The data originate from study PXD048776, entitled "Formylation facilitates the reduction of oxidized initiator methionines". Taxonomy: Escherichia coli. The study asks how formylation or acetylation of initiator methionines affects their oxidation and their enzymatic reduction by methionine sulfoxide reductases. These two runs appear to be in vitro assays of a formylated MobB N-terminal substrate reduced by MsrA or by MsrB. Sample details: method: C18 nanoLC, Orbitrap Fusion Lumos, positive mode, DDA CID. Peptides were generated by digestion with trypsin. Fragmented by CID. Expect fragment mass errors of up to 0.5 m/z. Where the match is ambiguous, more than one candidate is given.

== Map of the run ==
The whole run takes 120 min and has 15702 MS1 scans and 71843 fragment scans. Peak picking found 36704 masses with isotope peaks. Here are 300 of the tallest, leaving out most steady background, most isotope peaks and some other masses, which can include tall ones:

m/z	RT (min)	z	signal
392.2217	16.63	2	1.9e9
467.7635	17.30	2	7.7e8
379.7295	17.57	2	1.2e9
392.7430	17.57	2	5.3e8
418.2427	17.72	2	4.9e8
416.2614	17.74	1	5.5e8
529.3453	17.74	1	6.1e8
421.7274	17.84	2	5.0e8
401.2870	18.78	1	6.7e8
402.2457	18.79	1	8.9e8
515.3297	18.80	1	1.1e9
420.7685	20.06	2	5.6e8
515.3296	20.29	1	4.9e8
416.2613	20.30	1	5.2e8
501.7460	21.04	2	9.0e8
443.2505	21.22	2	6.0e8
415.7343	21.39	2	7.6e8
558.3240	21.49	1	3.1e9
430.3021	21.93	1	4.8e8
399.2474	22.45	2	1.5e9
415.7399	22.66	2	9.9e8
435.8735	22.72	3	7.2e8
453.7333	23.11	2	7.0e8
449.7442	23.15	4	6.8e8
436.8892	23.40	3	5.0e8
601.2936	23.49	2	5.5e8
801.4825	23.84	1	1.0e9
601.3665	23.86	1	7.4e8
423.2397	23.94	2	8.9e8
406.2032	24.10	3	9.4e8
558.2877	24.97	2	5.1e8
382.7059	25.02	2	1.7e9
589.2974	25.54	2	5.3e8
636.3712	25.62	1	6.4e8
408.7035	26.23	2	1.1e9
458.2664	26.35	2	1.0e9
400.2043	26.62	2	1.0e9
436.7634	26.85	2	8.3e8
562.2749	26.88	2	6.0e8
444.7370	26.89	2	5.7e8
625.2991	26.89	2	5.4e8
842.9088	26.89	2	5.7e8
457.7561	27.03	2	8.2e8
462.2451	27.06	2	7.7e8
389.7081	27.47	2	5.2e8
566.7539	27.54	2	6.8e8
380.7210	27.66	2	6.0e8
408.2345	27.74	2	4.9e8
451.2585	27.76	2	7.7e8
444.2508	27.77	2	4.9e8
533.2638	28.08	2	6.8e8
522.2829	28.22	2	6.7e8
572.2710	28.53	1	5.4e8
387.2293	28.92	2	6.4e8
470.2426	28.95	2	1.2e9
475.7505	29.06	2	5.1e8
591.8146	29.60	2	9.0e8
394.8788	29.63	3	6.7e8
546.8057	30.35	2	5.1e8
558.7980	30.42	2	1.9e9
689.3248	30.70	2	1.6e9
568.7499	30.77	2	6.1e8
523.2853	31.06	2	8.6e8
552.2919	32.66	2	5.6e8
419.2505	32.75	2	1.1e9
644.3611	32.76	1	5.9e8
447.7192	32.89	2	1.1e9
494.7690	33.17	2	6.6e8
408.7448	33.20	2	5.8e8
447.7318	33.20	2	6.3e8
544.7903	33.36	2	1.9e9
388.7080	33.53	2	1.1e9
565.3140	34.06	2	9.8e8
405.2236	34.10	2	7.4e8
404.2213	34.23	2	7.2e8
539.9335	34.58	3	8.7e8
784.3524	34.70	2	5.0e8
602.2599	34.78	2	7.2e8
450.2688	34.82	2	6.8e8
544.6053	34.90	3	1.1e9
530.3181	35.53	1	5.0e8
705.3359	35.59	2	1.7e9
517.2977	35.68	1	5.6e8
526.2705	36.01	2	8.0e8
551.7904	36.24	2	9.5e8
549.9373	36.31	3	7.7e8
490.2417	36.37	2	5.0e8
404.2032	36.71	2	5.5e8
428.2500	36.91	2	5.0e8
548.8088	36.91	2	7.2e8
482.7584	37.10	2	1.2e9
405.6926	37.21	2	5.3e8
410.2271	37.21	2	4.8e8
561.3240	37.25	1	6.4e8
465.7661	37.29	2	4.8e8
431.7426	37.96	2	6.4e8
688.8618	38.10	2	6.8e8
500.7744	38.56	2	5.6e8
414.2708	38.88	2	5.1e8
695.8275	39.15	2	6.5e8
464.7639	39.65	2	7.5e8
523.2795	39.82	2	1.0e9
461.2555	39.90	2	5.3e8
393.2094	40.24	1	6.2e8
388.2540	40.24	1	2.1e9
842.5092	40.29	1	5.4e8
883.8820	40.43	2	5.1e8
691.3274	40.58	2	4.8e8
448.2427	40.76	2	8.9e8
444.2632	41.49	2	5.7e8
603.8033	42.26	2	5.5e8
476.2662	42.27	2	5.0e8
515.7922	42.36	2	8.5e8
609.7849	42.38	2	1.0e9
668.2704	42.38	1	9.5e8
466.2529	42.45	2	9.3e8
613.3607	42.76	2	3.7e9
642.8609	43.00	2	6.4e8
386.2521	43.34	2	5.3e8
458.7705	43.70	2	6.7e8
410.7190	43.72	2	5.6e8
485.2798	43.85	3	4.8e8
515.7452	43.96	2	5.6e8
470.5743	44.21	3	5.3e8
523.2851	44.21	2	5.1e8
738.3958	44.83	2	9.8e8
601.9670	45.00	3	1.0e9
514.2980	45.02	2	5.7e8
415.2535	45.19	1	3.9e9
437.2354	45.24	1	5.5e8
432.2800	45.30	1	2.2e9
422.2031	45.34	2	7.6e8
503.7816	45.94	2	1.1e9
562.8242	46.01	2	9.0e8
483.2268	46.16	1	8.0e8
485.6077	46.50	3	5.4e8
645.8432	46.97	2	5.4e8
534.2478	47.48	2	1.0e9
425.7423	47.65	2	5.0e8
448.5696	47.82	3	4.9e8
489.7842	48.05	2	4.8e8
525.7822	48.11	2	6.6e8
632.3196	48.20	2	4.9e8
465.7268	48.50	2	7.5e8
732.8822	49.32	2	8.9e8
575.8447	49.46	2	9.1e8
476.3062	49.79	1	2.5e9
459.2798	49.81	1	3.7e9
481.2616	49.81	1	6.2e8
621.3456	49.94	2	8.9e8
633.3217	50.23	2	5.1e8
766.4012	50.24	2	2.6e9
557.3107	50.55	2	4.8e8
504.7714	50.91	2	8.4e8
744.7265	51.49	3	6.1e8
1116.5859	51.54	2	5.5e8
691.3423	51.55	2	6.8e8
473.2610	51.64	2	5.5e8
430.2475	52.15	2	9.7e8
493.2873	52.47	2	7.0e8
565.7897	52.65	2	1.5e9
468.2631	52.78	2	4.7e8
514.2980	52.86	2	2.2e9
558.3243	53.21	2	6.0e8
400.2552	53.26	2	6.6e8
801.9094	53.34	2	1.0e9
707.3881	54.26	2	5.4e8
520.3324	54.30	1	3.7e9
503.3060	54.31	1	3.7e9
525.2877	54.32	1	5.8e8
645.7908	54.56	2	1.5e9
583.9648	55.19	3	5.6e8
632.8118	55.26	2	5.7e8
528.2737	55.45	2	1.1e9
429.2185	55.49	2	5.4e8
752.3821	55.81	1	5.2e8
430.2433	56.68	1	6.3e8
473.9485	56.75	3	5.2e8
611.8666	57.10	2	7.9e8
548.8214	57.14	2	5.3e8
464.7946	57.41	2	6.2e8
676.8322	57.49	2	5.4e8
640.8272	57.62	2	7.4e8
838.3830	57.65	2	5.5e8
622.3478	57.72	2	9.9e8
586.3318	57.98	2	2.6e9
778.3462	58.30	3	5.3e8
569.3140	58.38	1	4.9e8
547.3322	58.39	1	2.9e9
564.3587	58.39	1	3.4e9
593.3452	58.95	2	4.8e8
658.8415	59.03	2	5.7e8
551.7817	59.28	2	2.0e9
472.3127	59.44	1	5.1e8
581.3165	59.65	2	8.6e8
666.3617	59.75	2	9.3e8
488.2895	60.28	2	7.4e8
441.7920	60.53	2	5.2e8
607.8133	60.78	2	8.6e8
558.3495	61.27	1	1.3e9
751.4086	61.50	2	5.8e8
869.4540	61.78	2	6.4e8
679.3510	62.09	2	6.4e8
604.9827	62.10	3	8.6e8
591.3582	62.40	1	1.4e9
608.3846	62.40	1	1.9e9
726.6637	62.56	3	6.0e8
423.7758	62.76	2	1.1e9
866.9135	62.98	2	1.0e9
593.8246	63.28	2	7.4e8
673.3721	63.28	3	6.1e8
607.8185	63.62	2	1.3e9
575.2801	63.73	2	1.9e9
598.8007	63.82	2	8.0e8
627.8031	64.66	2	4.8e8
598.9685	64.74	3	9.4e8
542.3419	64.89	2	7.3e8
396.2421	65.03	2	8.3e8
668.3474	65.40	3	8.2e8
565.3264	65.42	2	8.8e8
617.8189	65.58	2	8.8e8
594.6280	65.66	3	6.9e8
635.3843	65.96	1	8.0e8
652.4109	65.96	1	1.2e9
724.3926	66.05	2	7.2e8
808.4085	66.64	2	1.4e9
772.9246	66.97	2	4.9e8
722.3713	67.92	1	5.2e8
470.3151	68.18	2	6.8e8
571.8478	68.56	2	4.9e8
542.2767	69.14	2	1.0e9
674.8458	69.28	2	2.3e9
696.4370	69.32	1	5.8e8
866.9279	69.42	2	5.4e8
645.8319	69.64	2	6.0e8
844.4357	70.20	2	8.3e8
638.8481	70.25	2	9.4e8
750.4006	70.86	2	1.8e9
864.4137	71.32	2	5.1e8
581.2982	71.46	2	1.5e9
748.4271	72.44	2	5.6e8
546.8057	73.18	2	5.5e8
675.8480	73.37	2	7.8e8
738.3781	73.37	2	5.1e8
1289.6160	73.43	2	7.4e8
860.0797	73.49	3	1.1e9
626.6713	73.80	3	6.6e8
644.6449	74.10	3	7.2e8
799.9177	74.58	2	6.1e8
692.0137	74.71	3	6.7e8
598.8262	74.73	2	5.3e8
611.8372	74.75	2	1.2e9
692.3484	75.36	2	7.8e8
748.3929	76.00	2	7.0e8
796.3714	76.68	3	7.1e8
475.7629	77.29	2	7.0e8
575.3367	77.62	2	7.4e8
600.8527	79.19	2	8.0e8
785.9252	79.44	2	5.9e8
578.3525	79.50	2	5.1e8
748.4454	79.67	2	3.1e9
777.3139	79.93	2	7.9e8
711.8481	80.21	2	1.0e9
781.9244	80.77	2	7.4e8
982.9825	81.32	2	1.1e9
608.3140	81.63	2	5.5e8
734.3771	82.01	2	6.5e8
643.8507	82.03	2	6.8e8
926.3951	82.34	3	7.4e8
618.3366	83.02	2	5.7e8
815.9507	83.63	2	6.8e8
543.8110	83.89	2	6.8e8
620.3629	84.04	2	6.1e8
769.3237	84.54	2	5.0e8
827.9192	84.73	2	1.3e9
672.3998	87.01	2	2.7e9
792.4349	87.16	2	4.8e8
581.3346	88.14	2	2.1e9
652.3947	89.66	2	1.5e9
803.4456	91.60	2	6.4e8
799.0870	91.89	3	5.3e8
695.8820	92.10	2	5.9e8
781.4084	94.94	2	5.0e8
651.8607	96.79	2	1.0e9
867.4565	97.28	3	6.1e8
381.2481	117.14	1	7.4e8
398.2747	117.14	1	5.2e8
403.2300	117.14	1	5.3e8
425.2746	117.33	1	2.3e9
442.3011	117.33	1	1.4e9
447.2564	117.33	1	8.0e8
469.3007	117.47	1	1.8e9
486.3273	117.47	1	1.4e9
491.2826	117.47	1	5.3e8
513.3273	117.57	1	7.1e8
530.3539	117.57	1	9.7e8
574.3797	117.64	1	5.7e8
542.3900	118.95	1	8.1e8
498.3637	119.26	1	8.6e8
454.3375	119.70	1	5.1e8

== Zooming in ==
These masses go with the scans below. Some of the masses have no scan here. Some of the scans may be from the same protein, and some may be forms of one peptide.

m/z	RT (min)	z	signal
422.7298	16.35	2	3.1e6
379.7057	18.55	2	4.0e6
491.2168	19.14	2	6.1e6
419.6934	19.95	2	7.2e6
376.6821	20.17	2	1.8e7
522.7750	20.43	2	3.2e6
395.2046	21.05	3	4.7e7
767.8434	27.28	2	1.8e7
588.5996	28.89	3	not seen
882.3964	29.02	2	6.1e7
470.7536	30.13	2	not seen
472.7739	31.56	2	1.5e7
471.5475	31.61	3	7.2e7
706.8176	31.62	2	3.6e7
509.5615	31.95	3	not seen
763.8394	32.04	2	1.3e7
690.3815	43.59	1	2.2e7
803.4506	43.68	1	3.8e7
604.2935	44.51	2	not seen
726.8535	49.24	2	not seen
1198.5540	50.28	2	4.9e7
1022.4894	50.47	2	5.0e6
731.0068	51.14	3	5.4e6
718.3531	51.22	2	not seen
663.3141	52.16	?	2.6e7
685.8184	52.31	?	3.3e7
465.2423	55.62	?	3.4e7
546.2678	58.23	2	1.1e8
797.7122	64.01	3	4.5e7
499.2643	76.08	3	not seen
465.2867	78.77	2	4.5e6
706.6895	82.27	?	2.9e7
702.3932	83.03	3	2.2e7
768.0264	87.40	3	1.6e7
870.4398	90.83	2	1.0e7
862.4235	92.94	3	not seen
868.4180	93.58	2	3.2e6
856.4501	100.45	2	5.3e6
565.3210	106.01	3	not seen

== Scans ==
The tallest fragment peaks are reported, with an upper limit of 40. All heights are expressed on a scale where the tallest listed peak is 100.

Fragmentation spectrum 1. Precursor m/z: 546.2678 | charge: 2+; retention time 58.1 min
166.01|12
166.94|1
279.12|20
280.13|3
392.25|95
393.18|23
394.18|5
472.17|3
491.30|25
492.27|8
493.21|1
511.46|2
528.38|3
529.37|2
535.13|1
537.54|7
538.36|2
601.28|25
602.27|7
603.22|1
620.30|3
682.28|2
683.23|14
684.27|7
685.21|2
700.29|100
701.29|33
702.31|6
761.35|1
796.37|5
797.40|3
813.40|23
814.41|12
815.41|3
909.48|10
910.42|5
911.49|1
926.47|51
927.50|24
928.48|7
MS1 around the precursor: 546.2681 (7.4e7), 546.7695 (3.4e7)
Peptide: IDNEEVLIM[Oxidation] (confident, 99%)
Source protein: Co-chaperonin GroES (groES, P0A6G1)
Fragment annotation: 166.01: y1, 279.12: y2, 392.25: y3, 393.18: y3 M+1, 472.17: b4, 491.30: y4, 492.27: y4 M+1, 601.28: b5, 620.30: y5, 682.28: b6-H2O, 683.23: b6-NH3, 684.27: b6-NH3 M+1, 700.29: b6, 701.29: b6 M+1, 796.37: b7-NH3, 797.40: b7-NH3 M+1, 813.40: b7, 814.41: b7 M+1, 909.48: b8-NH3, 910.42: b8-NH3 M+1, 926.47: b8, 927.50: b8 M+1

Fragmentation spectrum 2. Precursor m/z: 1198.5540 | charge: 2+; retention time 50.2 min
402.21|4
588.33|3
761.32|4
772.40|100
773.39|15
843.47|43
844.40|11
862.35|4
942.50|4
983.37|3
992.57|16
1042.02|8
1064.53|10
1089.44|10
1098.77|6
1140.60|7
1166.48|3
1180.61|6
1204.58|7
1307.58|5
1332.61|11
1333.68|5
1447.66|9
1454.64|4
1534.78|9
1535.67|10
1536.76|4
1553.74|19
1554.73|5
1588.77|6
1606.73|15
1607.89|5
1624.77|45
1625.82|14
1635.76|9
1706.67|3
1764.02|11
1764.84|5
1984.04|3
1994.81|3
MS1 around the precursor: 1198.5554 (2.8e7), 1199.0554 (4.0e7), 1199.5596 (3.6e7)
Peptide: AEIVGYGATSDGADM[Oxidation]VAPSGEGAVR (confident, 99%)
Source protein: 3-oxoacyl-[acyl-carrier-protein] synthase 1 (fabB, P0A953)
Fragment annotation: 402.21: y4, 588.33: y6, 761.32: b8, 772.40: y8, 773.39: y8 M+1, 843.47: y9, 862.35: b9, 942.50: y10, 983.37: y21-H2O++, 992.57: y21++, 1042.02: y22++, 1064.53: b11, 1089.44: y11, 1098.77: y23++, 1204.58: y12, 1307.58: b14, 1332.61: y14, 1333.68: y14 M+1, 1447.66: y15, 1454.64: b15, 1534.78: y16, 1535.67: b16-H2O, 1536.76: b16-H2O M+1, 1553.74: b16, 1554.73: b16 M+1, 1606.73: b17-H2O, 1607.89: b17-H2O M+1, 1624.77: b17, 1625.82: b17 M+1, 1635.76: y17, 1706.67: y18, 1984.04: y21, 1994.81: b21

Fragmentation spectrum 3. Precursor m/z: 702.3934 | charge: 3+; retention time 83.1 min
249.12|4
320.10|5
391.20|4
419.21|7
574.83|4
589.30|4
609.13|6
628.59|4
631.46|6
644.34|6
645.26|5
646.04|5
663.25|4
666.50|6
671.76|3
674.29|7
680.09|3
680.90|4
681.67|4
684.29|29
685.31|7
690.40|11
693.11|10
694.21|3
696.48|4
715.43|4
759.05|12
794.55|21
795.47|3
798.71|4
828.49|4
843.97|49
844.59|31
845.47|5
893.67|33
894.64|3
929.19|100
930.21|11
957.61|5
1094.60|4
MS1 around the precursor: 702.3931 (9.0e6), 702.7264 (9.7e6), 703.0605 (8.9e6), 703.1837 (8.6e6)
Peptide: TM[Oxidation]AVVAPLVLHLPAEEIASK (confident, 99%)
Source protein: PTS system glucose-specific EIICB component (ptsG, P69788)
Fragment annotation: 249.12: b2, 320.10: b3, 419.21: b4, 574.83: b11++, 589.30: b6, 631.46: b12++, 680.09: b13++, 715.43: b14++, 759.05: y14++, 794.55: y15++, 843.97: y16++, 844.59: y8 or b16++, 893.67: y17++, 929.19: y18++, 957.61: y9, 1094.60: y10

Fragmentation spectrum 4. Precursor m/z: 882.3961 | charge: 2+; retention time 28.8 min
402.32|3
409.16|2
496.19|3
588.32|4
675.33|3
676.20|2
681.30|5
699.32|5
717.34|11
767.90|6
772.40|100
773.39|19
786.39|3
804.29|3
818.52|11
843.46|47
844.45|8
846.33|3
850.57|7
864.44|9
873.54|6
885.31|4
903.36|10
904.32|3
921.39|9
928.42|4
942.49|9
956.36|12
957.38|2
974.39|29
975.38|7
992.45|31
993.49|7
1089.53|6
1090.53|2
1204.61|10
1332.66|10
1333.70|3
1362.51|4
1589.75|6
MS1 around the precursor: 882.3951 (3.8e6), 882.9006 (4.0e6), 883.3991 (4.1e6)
Against scan 2, this peptide measures about 632.32 Da lighter. The peaks in common include that scan's y4, y6, y8, y9, y10, y12 and y14. Shifted by that mass: that scan's b16 to 921.39 (b10 here), b17 to 992.45 (b11 here), b21 to 1362.51 (b15 here).
Peptide: GATSDGADM[Oxidation]VAPSGEGAVR (confident, 99%)
Source protein: 3-oxoacyl-[acyl-carrier-protein] synthase 1 (fabB, P0A953)
Fragment annotation: 402.32: y4, 588.32: y6, 767.90: y16++, 772.40: y8, 773.39: y8 M+1, 804.29: b9-H2O, 818.52: y17++, 843.46: y9, 844.45: y9 M+1, 873.54: prec-H2O++, 903.36: b10-H2O, 904.32: b10-H2O M+1, 921.39: b10, 942.49: y10, 974.39: b11-H2O, 975.38: b11-H2O M+1, 992.45: b11, 993.49: b11 M+1, 1204.61: y12, 1332.66: y14, 1333.70: y14 M+1, 1362.51: b15, 1589.75: b18

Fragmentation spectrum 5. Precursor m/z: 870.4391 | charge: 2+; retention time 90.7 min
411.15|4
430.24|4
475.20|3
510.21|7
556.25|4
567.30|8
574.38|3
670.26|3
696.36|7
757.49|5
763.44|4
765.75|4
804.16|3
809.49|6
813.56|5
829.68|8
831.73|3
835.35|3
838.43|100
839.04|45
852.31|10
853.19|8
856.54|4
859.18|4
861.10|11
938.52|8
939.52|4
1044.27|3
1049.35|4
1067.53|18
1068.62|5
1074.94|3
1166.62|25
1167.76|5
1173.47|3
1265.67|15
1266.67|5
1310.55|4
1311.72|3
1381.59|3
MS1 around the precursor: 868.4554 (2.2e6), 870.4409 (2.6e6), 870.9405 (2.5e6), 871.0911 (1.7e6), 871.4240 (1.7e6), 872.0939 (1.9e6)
Peptide: GGGGM[Oxidation]VVVEELEHALAR (confident, 99%)
Source protein: 3-oxoacyl-[acyl-carrier-protein] synthase 1 (fabB, P0A953)
Fragment annotation: 430.24: y4, 475.20: b6, 556.25: b7-H2O, 567.30: y5, 574.38: b7, 696.36: y6, 809.49: y7, 813.56: y15++, 861.10: prec-H2O++, 938.52: y8, 939.52: y8 M+1, 1067.53: y9, 1068.62: y9 M+1, 1166.62: y10, 1167.76: y10 M+1, 1173.47: b12, 1265.67: y11, 1266.67: y11 M+1, 1310.55: b13, 1311.72: b13 M+1, 1381.59: b14

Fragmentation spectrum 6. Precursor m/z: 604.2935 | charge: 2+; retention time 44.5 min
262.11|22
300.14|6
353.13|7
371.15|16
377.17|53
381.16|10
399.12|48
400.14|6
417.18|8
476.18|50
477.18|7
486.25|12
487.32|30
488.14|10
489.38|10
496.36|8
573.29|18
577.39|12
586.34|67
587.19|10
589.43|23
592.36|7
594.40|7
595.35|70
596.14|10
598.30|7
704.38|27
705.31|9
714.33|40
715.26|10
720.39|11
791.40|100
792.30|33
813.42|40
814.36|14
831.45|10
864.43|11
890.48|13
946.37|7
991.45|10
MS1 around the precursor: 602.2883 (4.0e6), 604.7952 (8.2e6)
Peptide: ESTVSDIVDSR (confident, 99%)
Source protein: Phosphotransferase RcsD (rcsD, P39838)
Fragment annotation: 262.11: y2, 300.14: b3-H2O, 377.17: y3, 399.12: b4-H2O, 417.18: b4, 476.18: y4, 477.18: y4 M+1, 486.25: b5-H2O, 496.36: y9++, 589.43: y5, 595.35: prec-H2O++, 704.38: y6, 705.31: y6 M+1, 714.33: b7-H2O, 715.26: b7-H2O M+1, 791.40: y7, 792.30: y7 M+1, 813.42: b8-H2O, 814.36: b8-H2O M+1, 831.45: b8, 890.48: y8, 946.37: b9, 991.45: y9

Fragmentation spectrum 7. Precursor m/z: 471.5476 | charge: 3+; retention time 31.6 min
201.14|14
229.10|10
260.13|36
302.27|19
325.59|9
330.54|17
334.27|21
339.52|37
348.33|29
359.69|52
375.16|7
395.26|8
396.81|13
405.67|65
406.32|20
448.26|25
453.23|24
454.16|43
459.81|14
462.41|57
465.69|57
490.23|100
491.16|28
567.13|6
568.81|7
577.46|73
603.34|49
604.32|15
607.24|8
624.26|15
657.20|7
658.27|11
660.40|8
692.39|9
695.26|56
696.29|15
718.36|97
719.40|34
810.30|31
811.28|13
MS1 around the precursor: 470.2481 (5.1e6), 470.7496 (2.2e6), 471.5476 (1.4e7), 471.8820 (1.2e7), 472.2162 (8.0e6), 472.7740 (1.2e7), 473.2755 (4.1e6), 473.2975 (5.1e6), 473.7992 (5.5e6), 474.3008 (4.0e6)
Peptide: AEHNDGADIDDLK (confident, 99%)
Source protein: Large ribosomal subunit protein uL22 (rplV, P61177)
Fragment annotation: 201.14: b2, 260.13: y2, 302.27: y5++, 348.33: b7++, 359.69: y6++, 375.16: y3, 395.26: y7++, 396.81: b8-H2O++, 405.67: b8++, 448.26: y12+++, 453.23: b9-H2O++, 462.41: b9++, 465.69: prec-H2O+++, 490.23: y4, 491.16: y4 M+1, 567.13: b5, 577.46: b11++, 603.34: y5, 604.32: y5 M+1, 624.26: b6, 695.26: b7, 696.29: b7 M+1, 718.36: y6, 719.40: y6 M+1, 810.30: b8, 811.28: b8 M+1

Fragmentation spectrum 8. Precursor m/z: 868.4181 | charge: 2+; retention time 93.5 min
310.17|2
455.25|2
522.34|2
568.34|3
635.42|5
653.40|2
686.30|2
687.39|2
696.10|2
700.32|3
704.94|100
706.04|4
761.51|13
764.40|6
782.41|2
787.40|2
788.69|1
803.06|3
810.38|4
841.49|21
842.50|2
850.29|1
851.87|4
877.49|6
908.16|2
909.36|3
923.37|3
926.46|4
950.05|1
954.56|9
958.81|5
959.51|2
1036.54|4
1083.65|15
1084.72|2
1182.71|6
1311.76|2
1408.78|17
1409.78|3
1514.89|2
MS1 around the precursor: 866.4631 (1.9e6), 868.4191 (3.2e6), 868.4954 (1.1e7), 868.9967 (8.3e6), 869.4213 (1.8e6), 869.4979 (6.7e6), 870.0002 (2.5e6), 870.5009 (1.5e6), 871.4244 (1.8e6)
Against scan 1, the neutral mass is about 644.30 Da heavier. Recurring here: scan 1's b6 and b8. Moved by the same mass: that scan's y1 to 810.38 (y7 here), y2 to 923.37 (y8 here), y3 to 1036.54 (y9 here).
Peptide: IDNEEVLIM[Oxidation]SESDIL (tentative, 60%)
Source protein: Co-chaperonin GroES (groES, P0A6G1), if the peptide is right
Fragment annotation: 455.25: b4-NH3, 700.32: b6, 810.38: y7, 909.36: b8-NH3, 923.37: y8, 926.46: b8, 1036.54: y9

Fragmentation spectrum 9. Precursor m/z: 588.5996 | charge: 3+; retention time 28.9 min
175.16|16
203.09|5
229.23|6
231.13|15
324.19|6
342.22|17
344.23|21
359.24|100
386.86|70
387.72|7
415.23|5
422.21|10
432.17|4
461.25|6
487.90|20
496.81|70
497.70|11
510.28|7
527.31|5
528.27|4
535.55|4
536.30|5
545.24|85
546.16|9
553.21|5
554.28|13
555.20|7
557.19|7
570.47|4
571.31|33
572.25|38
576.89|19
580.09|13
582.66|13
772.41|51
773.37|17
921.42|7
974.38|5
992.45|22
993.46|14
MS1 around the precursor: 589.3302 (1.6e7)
The same neutral mass as scan 4, at another charge and at about the same time. Recurring here: scan 4's b10, b11 and y8.
Peptide: GATSDGADM[Oxidation]VAPSGEGAVR (fairly confident, 90%)
Source protein: 3-oxoacyl-[acyl-carrier-protein] synthase 1 (fabB, P0A953)
Fragment annotation: 175.16: y1, 386.86: y8++, 422.21: y9++, 432.17: b5, 487.90: b11-H2O++, 496.81: b11++, 545.24: b12++ or y11++, 570.47: y6-H2O, 571.31: y6-NH3, 580.09: b13-H2O++, 582.66: prec-H2O+++, 772.41: y8, 773.37: y8 M+1, 921.42: b10, 974.38: b11-H2O, 992.45: b11, 993.46: b11 M+1

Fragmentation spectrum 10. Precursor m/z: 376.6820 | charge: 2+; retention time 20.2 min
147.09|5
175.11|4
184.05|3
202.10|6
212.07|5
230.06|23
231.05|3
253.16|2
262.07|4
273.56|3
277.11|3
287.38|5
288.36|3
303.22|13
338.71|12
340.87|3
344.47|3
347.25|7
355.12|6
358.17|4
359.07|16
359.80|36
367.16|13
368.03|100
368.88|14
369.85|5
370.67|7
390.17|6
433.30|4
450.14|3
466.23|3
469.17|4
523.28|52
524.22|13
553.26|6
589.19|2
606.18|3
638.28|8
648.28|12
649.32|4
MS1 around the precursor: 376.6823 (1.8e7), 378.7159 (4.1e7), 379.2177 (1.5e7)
Peptide: NDGYGVK (confident, 98%)
Source protein: Co-chaperonin GroES (groES, P0A6G1)
Fragment annotation: 147.09: y1, 202.10: a2, 212.07: b2-H2O, 230.06: b2, 303.22: y3, 368.03: prec-H2O++, 450.14: b4, 466.23: y4, 523.28: y5, 524.22: y5 M+1, 589.19: b6-NH3, 606.18: b6, 638.28: y6

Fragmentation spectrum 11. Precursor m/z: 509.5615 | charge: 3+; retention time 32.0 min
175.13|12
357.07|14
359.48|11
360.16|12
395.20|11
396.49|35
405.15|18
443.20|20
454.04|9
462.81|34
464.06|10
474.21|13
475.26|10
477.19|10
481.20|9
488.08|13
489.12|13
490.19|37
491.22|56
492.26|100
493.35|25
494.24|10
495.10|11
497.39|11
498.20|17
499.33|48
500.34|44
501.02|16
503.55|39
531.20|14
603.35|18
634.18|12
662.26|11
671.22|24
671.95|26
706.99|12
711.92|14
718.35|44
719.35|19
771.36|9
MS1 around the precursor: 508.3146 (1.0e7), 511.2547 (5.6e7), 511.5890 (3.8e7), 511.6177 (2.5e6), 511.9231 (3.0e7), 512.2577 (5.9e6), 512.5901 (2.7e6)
Against scan 7, this peptide measures about 114.04 Da heavier. The peaks in common include scan 7's y4, y5, y6 and y7++. Shifted by that mass, divided by the ion's charge: that scan's b8++ to 462.81 (b9++ here), b11++ to 634.18 (b12++ here).
Peptide: NAEHNDGADIDDLK (confident, 99%)
Source protein: Large ribosomal subunit protein uL22 (rplV, P61177)
Fragment annotation: 395.20: y7++, 405.15: b8++ or y11+++, 462.81: b9++, 481.20: y9++, 490.19: y4, 503.55: prec-H2O+++, 603.35: y5, 634.18: b12++, 671.22: y12++, 706.99: y13++, 718.35: y6, 719.35: y6 M+1

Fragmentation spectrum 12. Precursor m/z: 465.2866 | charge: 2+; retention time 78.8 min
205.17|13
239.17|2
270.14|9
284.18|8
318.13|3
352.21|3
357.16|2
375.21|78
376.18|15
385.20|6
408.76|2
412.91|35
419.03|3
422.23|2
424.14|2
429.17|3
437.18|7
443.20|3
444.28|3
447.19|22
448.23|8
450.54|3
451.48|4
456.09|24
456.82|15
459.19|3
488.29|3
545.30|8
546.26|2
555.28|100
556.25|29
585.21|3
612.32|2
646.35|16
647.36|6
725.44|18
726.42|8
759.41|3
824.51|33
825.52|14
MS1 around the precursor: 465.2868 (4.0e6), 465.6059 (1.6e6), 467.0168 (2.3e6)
Peptide: AVITGLGIVS (confident, 99%)
Source protein: 3-oxoacyl-[acyl-carrier-protein] synthase 1 (fabB, P0A953)
Fragment annotation: 205.17: y2, 284.18: b3, 318.13: y3, 375.21: y4, 376.18: y4 M+1, 385.20: b4, 456.09: prec-H2O++, 488.29: y5, 545.30: y6, 546.26: y6 M+1, 555.28: b6, 556.25: b6 M+1, 612.32: b7, 646.35: y7, 647.36: y7 M+1, 725.44: b8, 726.42: b8 M+1, 759.41: y8, 824.51: b9, 825.52: b9 M+1

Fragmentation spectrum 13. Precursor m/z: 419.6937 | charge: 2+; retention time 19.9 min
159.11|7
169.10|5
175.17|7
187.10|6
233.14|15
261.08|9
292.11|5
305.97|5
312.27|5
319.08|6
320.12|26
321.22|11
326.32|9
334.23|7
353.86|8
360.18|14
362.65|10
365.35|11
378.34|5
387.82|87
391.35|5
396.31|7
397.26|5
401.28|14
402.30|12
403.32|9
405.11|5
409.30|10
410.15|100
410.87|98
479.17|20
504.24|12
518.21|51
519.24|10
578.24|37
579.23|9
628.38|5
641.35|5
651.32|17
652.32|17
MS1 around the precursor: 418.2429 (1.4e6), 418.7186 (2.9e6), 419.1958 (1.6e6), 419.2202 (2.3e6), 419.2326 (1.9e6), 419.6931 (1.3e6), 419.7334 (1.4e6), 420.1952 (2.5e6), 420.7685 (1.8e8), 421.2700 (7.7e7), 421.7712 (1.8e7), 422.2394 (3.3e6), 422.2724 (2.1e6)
Peptide: M[Oxidation]LVC[Carbamidomethyl]GDK (fairly confident, 95%)
Source protein: Threonine--tRNA ligase (thrS, Q8XE27)
Fragment annotation: 233.14: a2, 261.08: b2, 319.08: y3, 360.18: b3, 410.87: prec-H2O++, 479.17: y4, 578.24: y5, 579.23: y5 M+1

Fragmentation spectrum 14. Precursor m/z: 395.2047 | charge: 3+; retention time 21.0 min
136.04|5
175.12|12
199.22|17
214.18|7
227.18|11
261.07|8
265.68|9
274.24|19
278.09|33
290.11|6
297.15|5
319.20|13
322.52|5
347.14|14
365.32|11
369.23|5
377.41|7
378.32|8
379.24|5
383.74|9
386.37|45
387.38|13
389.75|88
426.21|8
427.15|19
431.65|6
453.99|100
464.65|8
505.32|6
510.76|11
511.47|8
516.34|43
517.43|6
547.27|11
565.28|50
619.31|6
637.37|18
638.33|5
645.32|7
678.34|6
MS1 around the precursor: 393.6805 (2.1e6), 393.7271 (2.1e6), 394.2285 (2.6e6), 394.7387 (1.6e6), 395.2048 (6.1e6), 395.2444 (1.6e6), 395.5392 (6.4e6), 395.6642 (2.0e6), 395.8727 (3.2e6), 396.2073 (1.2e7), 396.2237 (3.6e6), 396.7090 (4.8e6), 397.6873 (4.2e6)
Peptide: M[Dioxidation]NIRPLHDR (fairly confident, 90%)
Source protein: Co-chaperonin GroES (groES, P0A6G1)
Fragment annotation: 136.04: a1, 175.12: y1, 214.18: y3++, 261.07: b2-NH3, 274.24: b4++, 278.09: b2, 290.11: y2, 319.20: y5++, 427.15: y3, 453.99: y7++, 505.32: b8++, 510.76: y8++, 547.27: b4, 619.31: y5-H2O, 637.37: y5, 638.33: y5 M+1

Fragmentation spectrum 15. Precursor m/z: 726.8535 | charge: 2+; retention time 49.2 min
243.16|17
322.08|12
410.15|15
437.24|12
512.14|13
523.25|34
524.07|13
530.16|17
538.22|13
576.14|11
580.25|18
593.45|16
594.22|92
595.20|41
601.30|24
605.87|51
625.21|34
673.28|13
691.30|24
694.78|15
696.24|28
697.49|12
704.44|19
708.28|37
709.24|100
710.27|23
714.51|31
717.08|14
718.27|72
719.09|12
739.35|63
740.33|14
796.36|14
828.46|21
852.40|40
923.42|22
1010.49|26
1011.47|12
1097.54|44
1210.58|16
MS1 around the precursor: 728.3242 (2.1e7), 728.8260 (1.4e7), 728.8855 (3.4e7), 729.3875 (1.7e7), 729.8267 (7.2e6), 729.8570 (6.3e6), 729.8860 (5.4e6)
Peptide: IEISSALNSTDM[Oxidation]R (confident, 99%)
Source protein: Phosphotransferase RcsD (rcsD, P39838)
Fragment annotation: 243.16: b2, 322.08: y2, 437.24: y3, 512.14: b5-H2O, 530.16: b5, 538.22: y4, 601.30: b6, 605.87: y11++, 625.21: y5, 714.51: b7, 718.27: prec-H2O++, 739.35: y6, 740.33: y6 M+1, 828.46: b8, 852.40: y7, 923.42: y8, 1010.49: y9, 1011.47: y9 M+1, 1097.54: y10, 1210.58: y11

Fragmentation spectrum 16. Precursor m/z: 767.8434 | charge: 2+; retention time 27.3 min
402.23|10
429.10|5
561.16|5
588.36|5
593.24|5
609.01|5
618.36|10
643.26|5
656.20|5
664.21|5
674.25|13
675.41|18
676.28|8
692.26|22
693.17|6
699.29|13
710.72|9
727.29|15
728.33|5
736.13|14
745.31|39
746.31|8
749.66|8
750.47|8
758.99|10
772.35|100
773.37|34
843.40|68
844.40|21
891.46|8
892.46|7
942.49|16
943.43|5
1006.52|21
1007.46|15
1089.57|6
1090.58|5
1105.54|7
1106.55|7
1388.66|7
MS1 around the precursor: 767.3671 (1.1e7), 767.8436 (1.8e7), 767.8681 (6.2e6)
Relative to scan 4, this peptide measures about 229.11 Da lighter. The peaks in common include that scan's y4, y6, y8, y9 and y10. Moved by the same mass: that scan's b10 to 692.26 (b7 here).
Peptide: SDGADM[Oxidation]VAPSGEGAVR (fairly confident, 90%)
Source protein: 3-oxoacyl-[acyl-carrier-protein] synthase 1 (fabB, P0A953)
Fragment annotation: 402.23: y4, 429.10: b5-NH3, 588.36: y6, 593.24: b6, 664.21: a7, 674.25: b7-H2O, 675.41: y7, 676.28: y7 M+1, 692.26: b7, 693.17: b7 M+1, 745.31: b8-H2O, 746.31: b8-H2O M+1, 758.99: prec-H2O++, 772.35: y8, 773.37: y8 M+1, 843.40: y9, 844.40: y9 M+1, 942.49: y10, 943.43: y10 M+1, 1089.57: y11, 1090.58: y11 M+1, 1105.54: a12

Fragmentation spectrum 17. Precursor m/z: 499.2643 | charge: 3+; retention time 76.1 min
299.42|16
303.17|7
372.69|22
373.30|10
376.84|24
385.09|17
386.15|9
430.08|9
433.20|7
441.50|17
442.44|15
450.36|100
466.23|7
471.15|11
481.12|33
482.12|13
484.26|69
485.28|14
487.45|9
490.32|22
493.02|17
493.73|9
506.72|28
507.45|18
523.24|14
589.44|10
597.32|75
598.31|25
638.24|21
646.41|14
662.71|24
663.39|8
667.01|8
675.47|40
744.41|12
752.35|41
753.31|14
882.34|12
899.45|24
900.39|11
Against scan 10, the neutral mass is about 743.42 Da heavier. Recurring here: scan 10's y3, y5 and y6.
Peptide: VGDIVIFNDGYGVK (confident, 99%)
Source protein: Co-chaperonin GroES (groES, P0A6G1)
Fragment annotation: 303.17: y3, 372.69: b7++, 376.84: y7++, 385.09: b4, 450.36: y8++, 484.26: b5, 485.28: b5 M+1, 487.45: b9++, 506.72: y9++ or b10-H2O++, 523.24: y5, 597.32: b6 or b11++, 638.24: y6, 675.47: b13++, 744.41: b7, 752.35: y7, 753.31: y7 M+1, 882.34: y8-NH3, 899.45: y8, 900.39: y8 M+1

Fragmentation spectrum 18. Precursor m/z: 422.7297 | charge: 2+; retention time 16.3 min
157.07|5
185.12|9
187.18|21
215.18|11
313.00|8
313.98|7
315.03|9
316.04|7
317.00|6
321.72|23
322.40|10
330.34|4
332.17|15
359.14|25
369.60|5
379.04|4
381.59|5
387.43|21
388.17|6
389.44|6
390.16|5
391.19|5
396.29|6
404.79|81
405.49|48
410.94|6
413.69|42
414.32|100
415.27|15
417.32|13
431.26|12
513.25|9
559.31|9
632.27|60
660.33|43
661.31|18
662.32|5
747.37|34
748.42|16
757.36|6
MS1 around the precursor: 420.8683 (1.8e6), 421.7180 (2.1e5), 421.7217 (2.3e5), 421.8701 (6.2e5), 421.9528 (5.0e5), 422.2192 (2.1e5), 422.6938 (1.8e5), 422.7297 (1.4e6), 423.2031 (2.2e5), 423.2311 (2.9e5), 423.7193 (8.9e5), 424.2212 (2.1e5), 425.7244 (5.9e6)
Peptide: PSTQVGQK (confident, 99%)
Source protein: Uncharacterized lipoprotein YdcL (ydcL, P64452)
Fragment annotation: 157.07: a2, 185.12: b2, 321.72: y6-H2O++, 332.17: y3, 396.29: b4-H2O, 413.69: prec-H2O++, 431.26: y4, 513.25: b5, 559.31: y5, 660.33: y6, 661.31: y6 M+1, 747.37: y7, 748.42: y7 M+1

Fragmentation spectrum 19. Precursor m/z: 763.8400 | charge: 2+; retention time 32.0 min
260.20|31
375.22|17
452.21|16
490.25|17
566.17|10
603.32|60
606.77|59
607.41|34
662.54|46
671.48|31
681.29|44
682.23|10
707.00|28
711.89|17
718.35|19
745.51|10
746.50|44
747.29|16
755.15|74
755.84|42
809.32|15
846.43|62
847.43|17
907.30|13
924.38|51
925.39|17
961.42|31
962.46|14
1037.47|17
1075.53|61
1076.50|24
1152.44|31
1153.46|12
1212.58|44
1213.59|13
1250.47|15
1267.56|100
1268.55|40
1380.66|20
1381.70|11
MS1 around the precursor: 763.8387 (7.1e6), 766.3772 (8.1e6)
Same neutral mass as scan 11, in a different charge state and at about the same time. The peaks in common include that scan's y4, y5, y6, y12++ and y13++.
Peptide: NAEHNDGADIDDLK (confident, 99%)
Source protein: Large ribosomal subunit protein uL22 (rplV, P61177)
Fragment annotation: 260.20: y2, 375.22: y3, 452.21: b4, 490.25: y4, 566.17: b5, 603.32: y5, 606.77: y11++, 671.48: y12++, 681.29: b6, 682.23: b6 M+1, 707.00: y13++, 718.35: y6, 755.15: prec-H2O++, 809.32: b8, 846.43: y8, 847.43: y8 M+1, 907.30: b9-NH3, 924.38: b9, 925.39: b9 M+1, 961.42: y9, 962.46: y9 M+1, 1037.47: b10, 1075.53: y10, 1076.50: y10 M+1, 1152.44: b11, 1153.46: b11 M+1, 1212.58: y11, 1213.59: y11 M+1, 1250.47: b12-NH3, 1267.56: b12, 1268.55: b12 M+1, 1380.66: b13, 1381.70: b13 M+1

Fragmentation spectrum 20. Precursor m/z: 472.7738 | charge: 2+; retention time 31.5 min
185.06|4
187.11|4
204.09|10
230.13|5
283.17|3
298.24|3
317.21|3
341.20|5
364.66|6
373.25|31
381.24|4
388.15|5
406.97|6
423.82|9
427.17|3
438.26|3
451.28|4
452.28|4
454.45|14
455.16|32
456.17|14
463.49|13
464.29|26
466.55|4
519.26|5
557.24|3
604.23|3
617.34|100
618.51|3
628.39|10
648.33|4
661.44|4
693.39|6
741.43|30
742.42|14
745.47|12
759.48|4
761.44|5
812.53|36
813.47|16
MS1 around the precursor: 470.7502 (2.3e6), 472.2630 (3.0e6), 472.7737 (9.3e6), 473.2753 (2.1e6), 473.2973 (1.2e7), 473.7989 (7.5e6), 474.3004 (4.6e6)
Peptide: KVLESAIAN (confident, 99%)
Source protein: Large ribosomal subunit protein uL22 (rplV, P61177)
Fragment annotation: 187.11: y2-NH3, 204.09: y2, 317.21: y3, 341.20: b3, 388.15: y4, 557.24: b5, 604.23: y6, 628.39: b6, 741.43: b7, 742.42: b7 M+1, 812.53: b8, 813.47: b8 M+1

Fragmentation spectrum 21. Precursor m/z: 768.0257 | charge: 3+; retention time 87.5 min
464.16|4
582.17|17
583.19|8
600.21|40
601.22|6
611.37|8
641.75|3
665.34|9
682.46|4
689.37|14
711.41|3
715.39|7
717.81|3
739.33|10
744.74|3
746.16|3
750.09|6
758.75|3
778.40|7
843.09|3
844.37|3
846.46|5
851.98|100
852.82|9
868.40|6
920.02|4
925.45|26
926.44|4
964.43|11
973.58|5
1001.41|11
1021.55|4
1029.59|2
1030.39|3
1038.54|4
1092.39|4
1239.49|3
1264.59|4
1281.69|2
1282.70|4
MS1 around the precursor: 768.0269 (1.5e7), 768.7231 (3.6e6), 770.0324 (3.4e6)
Peptide: EENNIPFEYQLGEGAFYGPK (confident, 99%)
Source protein: Threonine--tRNA ligase (thrS, Q8XE27)
Fragment annotation: 464.16: y4, 582.17: b5-H2O, 600.21: b5, 601.22: b5 M+1, 611.37: y5, 665.34: y12++ or y6-NH3, 682.46: y6, 689.37: b11++, 717.81: b12++, 739.33: y7, 844.37: b7, 846.46: b15++, 851.98: y15++, 868.40: y8, 920.02: b16++, 925.45: y9, 926.44: y9 M+1, 973.58: b8, 1001.41: b17++, 1038.54: y10, 1264.59: b10

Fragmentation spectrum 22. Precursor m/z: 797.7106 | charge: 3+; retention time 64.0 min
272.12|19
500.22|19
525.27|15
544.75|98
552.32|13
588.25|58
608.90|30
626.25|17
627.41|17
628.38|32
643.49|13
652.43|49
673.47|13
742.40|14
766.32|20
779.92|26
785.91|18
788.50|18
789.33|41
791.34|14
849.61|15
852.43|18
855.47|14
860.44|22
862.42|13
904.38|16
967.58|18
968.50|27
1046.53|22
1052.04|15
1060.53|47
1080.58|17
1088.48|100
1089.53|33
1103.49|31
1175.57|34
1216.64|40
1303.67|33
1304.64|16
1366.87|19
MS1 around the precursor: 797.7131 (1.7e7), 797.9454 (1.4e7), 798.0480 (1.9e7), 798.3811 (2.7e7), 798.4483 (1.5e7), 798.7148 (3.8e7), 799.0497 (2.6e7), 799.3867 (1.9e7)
Peptide: LSM[Oxidation]EQAIADAGLSPEAYQNNPR (confident, 99%)
Source protein: 3-oxoacyl-[acyl-carrier-protein] synthase 1 (fabB, P0A953)
Fragment annotation: 272.12: y2, 500.22: y4, 544.75: y9++, 552.32: b11++, 588.25: b5-NH3 or y10++, 608.90: b12++, 628.38: y5, 643.49: b13-H2O++, 652.43: b13++, 673.47: y12++, 766.32: y14++, 789.33: b7, 791.34: y6, 849.61: y16-H2O++, 860.44: b8, 862.42: y7, 1046.53: b10, 1060.53: b20++, 1088.48: y9, 1089.53: y9 M+1, 1103.49: b11, 1175.57: y10, 1216.64: b12, 1303.67: b13, 1304.64: b13 M+1

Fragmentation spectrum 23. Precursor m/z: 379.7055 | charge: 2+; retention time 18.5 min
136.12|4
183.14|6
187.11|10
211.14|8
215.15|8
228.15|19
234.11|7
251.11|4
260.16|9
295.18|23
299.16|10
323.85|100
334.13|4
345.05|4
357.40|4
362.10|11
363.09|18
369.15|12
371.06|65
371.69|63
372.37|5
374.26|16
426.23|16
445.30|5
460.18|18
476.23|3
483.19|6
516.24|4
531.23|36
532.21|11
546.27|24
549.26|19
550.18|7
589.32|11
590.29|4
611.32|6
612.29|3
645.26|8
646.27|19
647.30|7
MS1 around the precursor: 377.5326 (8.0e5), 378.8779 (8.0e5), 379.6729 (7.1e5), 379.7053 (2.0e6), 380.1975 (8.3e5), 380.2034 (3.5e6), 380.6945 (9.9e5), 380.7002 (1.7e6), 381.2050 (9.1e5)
Peptide: LNAPESK (confident, 99%)
Source protein: Phosphotransferase RcsD (rcsD, P39838)
Fragment annotation: 211.14: b2-NH3, 228.15: b2, 234.11: y2, 299.16: b3, 345.05: y3-H2O, 363.09: y3, 371.06: prec-H2O++, 371.69: prec-NH3++, 460.18: y4, 531.23: y5, 532.21: y5 M+1, 612.29: b6, 645.26: y6

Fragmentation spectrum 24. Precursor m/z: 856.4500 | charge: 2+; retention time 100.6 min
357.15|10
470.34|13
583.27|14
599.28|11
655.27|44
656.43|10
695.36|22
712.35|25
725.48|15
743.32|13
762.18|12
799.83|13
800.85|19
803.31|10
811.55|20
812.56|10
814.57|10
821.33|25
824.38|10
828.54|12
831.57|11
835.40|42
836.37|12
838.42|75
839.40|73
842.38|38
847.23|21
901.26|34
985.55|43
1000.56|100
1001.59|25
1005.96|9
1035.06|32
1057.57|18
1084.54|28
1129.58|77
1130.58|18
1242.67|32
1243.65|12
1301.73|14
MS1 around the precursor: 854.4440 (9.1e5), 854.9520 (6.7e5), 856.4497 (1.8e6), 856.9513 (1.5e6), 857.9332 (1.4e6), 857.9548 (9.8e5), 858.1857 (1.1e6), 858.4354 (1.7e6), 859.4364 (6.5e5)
Peptide: LNELLEFPTPFTYK (confident, 99%)
Source protein: UPF0250 protein YbeD (ybeD, P0A8J6)
Fragment annotation: 357.15: b3, 470.34: b4, 583.27: b5, 655.27: y5, 656.43: y5 M+1, 695.36: b6-NH3, 712.35: b6, 799.83: y13++, 1000.56: y8, 1001.59: y8 M+1, 1057.57: b9, 1129.58: y9, 1130.58: y9 M+1, 1242.67: y10, 1243.65: y10 M+1, 1301.73: b11

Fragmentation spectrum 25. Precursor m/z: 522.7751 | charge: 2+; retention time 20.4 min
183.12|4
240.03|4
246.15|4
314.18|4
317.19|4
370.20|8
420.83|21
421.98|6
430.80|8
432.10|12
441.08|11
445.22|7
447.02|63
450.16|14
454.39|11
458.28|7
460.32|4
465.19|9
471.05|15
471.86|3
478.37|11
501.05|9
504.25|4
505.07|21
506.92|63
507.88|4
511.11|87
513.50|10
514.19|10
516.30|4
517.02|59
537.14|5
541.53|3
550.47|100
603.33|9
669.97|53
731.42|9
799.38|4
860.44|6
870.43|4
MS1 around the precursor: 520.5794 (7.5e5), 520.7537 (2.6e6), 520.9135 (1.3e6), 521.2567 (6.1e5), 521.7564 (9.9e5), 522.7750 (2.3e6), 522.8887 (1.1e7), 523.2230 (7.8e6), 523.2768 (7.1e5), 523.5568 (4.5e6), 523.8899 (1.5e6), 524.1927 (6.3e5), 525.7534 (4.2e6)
Peptide: ALEQSAQAAR (confident, 99%)
Source protein: Metalloprotease TldD (tldD, P0AGG8)
Fragment annotation: 246.15: y2, 314.18: b3, 317.19: y3, 430.80: y8++, 445.22: y4, 478.37: y9-H2O++, 511.11: b5-H2O, 516.30: y5, 603.33: y6, 731.42: y7, 799.38: b8, 860.44: y8, 870.43: b9

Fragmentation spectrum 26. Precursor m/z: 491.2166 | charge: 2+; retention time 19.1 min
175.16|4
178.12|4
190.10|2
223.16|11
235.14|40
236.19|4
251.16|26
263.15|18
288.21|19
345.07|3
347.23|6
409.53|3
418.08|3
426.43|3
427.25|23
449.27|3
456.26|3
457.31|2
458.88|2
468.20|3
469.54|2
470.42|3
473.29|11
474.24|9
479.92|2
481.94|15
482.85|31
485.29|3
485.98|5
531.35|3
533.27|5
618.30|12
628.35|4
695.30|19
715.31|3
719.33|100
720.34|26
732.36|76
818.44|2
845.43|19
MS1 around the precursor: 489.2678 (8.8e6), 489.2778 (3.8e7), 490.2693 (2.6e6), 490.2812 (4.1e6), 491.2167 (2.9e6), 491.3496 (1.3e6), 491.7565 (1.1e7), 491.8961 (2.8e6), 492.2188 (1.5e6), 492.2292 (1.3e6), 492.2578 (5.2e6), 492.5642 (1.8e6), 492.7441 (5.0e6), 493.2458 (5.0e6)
Peptide: YVGEDNER (confident, 98%)
Source protein: Threonine--tRNA ligase (thrS, Q8XE27)
Fragment annotation: 175.16: y1, 235.14: a2, 263.15: b2, 418.08: y3, 449.27: b4, 533.27: y4, 719.33: y6, 720.34: y6 M+1, 818.44: y7

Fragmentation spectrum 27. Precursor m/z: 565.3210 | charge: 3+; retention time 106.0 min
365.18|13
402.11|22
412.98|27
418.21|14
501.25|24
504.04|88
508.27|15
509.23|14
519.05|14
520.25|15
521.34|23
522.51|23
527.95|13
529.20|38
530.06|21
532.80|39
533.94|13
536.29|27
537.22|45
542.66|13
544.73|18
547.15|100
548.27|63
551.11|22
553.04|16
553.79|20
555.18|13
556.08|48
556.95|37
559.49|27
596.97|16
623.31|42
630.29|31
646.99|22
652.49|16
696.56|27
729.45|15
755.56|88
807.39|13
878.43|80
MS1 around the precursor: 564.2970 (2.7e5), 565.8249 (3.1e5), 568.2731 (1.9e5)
Peptide: ALPELVDQVVEVVQR (fairly confident, 90%)
Source protein: UPF0250 protein YbeD (ybeD, P0A8J6)
Fragment annotation: 365.18: y6++, 402.11: y3, 501.25: y4, 532.80: b10++, 536.29: y9++, 559.49: prec-H2O+++, 623.31: b6, 630.29: y5, 646.99: b12++, 696.56: b13++, 729.45: y6, 755.56: y13++

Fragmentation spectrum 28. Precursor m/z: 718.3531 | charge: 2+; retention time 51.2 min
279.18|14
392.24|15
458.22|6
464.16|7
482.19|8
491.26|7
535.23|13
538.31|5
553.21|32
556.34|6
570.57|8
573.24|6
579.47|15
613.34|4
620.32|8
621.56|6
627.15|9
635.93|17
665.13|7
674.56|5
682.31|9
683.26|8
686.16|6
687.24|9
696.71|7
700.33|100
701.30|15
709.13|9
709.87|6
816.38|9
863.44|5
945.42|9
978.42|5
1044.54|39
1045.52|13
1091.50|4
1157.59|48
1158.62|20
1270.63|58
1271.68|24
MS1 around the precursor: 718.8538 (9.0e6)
Relative to scan 1, this peptide measures about 344.17 Da heavier. The peaks in common include scan 1's y2, y3, y4 and y5. Moved by the same mass: scan 1's b4 to 816.38 (b7 here), b5 to 945.42 (b8 here), b6 to 1044.54 (b9 here), b7 to 1157.59 (b10 here), b8 to 1270.63 (b11 here).
Peptide: SEKIDNEEVLIM[Oxidation] (confident, 99%)
Source protein: Co-chaperonin GroES (groES, P0A6G1)
Fragment annotation: 279.18: y2, 392.24: y3, 458.22: b4, 491.26: y4, 556.34: b5-NH3, 573.24: b5, 579.47: b10++, 620.32: y5, 635.93: b11++, 687.24: b6, 709.13: prec-H2O++, 816.38: b7, 863.44: y7, 945.42: b8, 978.42: y8, 1044.54: b9, 1045.52: b9 M+1, 1091.50: y9, 1157.59: b10, 1158.62: b10 M+1, 1270.63: b11, 1271.68: b11 M+1

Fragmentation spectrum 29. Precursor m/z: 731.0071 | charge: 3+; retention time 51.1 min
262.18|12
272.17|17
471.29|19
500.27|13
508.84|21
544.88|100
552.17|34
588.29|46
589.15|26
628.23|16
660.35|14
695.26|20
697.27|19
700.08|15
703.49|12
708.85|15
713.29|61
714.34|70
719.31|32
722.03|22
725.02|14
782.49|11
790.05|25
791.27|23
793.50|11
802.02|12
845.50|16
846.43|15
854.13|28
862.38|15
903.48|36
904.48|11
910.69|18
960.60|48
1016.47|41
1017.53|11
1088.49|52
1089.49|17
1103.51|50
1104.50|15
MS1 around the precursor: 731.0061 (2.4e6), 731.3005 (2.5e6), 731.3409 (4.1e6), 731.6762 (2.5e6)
Compared with scan 22, the neutral mass is about 200.11 Da lighter. Shared peaks include scan 22's y2, y4, y5, y7, y9 and y9++. Moved by the same mass, divided by the ion's charge: scan 22's b8 to 660.35 (b6 here), b12 to 1016.47 (b10 here), b12++ to 508.84 (b10++ here), b13 to 1103.51 (b11 here), b13++ to 552.17 (b11++ here).
Peptide: M[Oxidation]EQAIADAGLSPEAYQNNPR (confident, 99%)
Source protein: 3-oxoacyl-[acyl-carrier-protein] synthase 1 (fabB, P0A953)
Fragment annotation: 272.17: y2, 500.27: y4, 508.84: b10++, 544.88: y9++, 552.17: b11++, 588.29: y10++, 628.23: y5, 660.35: b6, 708.85: y13++, 725.02: prec-H2O+++, 782.49: b15++, 802.02: y15++, 862.38: y7, 903.48: b17++ or b9, 960.60: b18++, 1016.47: b10, 1017.53: b10 M+1, 1088.49: y9, 1089.49: y9 M+1, 1103.51: b11, 1104.50: b11 M+1

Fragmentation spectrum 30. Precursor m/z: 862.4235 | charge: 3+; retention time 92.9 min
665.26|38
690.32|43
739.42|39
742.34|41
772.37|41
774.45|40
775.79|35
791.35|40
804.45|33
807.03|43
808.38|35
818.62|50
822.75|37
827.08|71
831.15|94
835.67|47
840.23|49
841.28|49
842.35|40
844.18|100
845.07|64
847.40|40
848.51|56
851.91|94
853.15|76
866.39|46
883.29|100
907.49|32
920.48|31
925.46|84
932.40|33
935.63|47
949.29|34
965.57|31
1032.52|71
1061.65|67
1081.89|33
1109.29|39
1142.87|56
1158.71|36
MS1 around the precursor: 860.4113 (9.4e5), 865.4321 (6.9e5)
Relative to scan 21, the neutral mass is about 283.19 Da heavier. Recurring here: that scan's y7, y9 and y15++. Moved by the same mass, divided by the ion's charge: that scan's b11++ to 831.15 (b14++ here), b16++ to 1061.65 (b19++ here).
Peptide: VALEENNIPFEYQLGEGAFYGPK (tentative, 60%)
Source protein: Threonine--tRNA ligase (thrS, Q8XE27), if the peptide is right
Fragment annotation: 665.26: y12++, 739.42: y7, 774.45: b13++, 831.15: b14++, 851.91: y15++, 925.46: y9, 965.57: y17++, 1061.65: b19++

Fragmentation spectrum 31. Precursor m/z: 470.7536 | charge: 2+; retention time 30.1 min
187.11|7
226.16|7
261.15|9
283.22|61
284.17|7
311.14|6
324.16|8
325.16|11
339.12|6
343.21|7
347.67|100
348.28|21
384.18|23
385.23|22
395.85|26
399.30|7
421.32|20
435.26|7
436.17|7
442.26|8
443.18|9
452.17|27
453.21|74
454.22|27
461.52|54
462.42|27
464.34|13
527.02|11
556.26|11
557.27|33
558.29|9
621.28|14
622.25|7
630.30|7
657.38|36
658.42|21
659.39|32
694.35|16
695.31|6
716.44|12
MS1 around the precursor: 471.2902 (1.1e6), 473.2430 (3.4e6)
Peptide: VFHGDIPR (confident, 98%)
Source protein: PTS system glucose-specific EIICB component (ptsG, P69788)
Fragment annotation: 347.67: y6++, 384.18: b3, 385.23: y3, 421.32: y7++, 461.52: prec-H2O++, 556.26: b5, 557.27: y5, 558.29: y5 M+1, 694.35: y6, 695.31: y6 M+1

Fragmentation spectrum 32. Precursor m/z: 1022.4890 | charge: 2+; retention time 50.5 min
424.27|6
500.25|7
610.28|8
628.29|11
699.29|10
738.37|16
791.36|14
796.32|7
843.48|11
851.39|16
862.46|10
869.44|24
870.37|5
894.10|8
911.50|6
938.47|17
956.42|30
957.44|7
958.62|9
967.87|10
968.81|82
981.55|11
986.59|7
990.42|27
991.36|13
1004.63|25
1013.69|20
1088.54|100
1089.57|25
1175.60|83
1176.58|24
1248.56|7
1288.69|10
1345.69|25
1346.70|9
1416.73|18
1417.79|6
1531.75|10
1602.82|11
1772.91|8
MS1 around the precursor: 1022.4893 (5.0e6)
Relative to scan 29, the neutral mass is about 147.04 Da lighter. The peaks in common include scan 29's y4, y7 and y9. Shifted by that mass: scan 29's b10 to 869.44 (b9 here), b11 to 956.42 (b10 here).
Peptide: EQAIADAGLSPEAYQNNPR (confident, 99%)
Source protein: 3-oxoacyl-[acyl-carrier-protein] synthase 1 (fabB, P0A953)
Fragment annotation: 424.27: b4-H2O, 500.25: y4, 610.28: b6-H2O, 628.29: b6 or y5, 699.29: b7, 738.37: b8-H2O, 791.36: y6, 851.39: b9-H2O, 862.46: y7, 869.44: b9, 870.37: b9 M+1, 894.10: y17++, 938.47: b10-H2O, 956.42: b10, 957.44: b10 M+1, 1013.69: prec-H2O++, 1088.54: y9, 1089.57: y9 M+1, 1175.60: y10, 1176.58: y10 M+1, 1288.69: y11, 1345.69: y12, 1346.70: y12 M+1, 1416.73: y13 or b14, 1531.75: y14, 1602.82: y15, 1772.91: b17

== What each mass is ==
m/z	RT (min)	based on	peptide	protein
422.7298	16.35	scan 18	PSTQVGQK	ydcL
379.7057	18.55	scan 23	LNAPESK	rcsD
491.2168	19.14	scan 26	YVGEDNER	thrS
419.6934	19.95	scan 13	M[Oxidation]LVC[Carbamidomethyl]GDK	thrS
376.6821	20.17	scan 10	NDGYGVK	groES
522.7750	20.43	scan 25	ALEQSAQAAR	tldD
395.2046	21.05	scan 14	M[Dioxidation]NIRPLHDR	groES
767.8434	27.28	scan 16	SDGADM[Oxidation]VAPSGEGAVR	fabB
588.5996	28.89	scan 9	GATSDGADM[Oxidation]VAPSGEGAVR	fabB
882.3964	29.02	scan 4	GATSDGADM[Oxidation]VAPSGEGAVR	fabB
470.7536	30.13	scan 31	VFHGDIPR	ptsG
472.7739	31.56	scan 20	KVLESAIAN	rplV
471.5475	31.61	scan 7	AEHNDGADIDDLK	rplV
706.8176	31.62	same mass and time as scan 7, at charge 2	AEHNDGADIDDLK	rplV
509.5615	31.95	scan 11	NAEHNDGADIDDLK	rplV
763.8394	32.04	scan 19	NAEHNDGADIDDLK	rplV
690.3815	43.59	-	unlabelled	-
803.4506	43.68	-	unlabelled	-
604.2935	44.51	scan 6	ESTVSDIVDSR	rcsD
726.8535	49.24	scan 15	IEISSALNSTDM[Oxidation]R	rcsD
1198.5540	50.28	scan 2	AEIVGYGATSDGADM[Oxidation]VAPSGEGAVR	fabB
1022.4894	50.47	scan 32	EQAIADAGLSPEAYQNNPR	fabB
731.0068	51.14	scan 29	M[Oxidation]EQAIADAGLSPEAYQNNPR	fabB
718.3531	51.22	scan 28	SEKIDNEEVLIM[Oxidation]	groES
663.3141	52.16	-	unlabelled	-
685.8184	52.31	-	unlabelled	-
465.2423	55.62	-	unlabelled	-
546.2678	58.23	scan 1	IDNEEVLIM[Oxidation]	groES
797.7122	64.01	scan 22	LSM[Oxidation]EQAIADAGLSPEAYQNNPR	fabB
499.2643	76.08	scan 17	VGDIVIFNDGYGVK	groES
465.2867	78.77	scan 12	AVITGLGIVS	fabB
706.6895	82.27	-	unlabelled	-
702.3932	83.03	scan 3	TM[Oxidation]AVVAPLVLHLPAEEIASK	ptsG
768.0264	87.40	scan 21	EENNIPFEYQLGEGAFYGPK	thrS
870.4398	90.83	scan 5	GGGGM[Oxidation]VVVEELEHALAR	fabB
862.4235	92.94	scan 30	VALEENNIPFEYQLGEGAFYGPK (uncertain)	thrS, if the peptide is right
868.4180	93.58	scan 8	IDNEEVLIM[Oxidation]SESDIL (uncertain)	groES, if the peptide is right
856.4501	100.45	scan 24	LNELLEFPTPFTYK	ybeD
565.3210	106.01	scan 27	ALPELVDQVVEVVQR	ybeD

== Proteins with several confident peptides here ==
- Scans 1, 10, 14, 17 and 28: 5 peptides of Co-chaperonin GroES (groES, P0A6G1). These scans cover residues 1-9 and 61-86 of its 97 residues. Scan 8 may belong here too.
- Scans 2, 4, 5, 9, 12, 16, 22, 29 and 32: 8 peptides of 3-oxoacyl-[acyl-carrier-protein] synthase 1 (fabB, P0A953). These scans cover residues 4-13, 77-98, 233-249 and 255-279 of its 406 residues.
- Scans 3 and 31: 2 peptides of PTS system glucose-specific EIICB component (ptsG, P69788). These scans cover residues 92-111 and 232-239 of its 477 residues.
- Scans 6, 15 and 23: 3 peptides of Phosphotransferase RcsD (rcsD, P39838). These scans cover residues 172-182, 279-291 and 487-493 of its 890 residues.
- Scans 7, 11, 19 and 20: 3 peptides of Large ribosomal subunit protein uL22 (rplV, P61177). These scans cover residues 49-70 of its 110 residues.
- Scans 13, 21 and 26: 3 peptides of Threonine--tRNA ligase (thrS, Q8XE27). These scans cover residues 446-465, 497-504 and 593-599 of its 642 residues. Scan 30 may belong here too.
- Scans 24 and 27: 2 peptides of UPF0250 protein YbeD (ybeD, P0A8J6). These scans cover residues 5-18 and 23-37 of its 87 residues.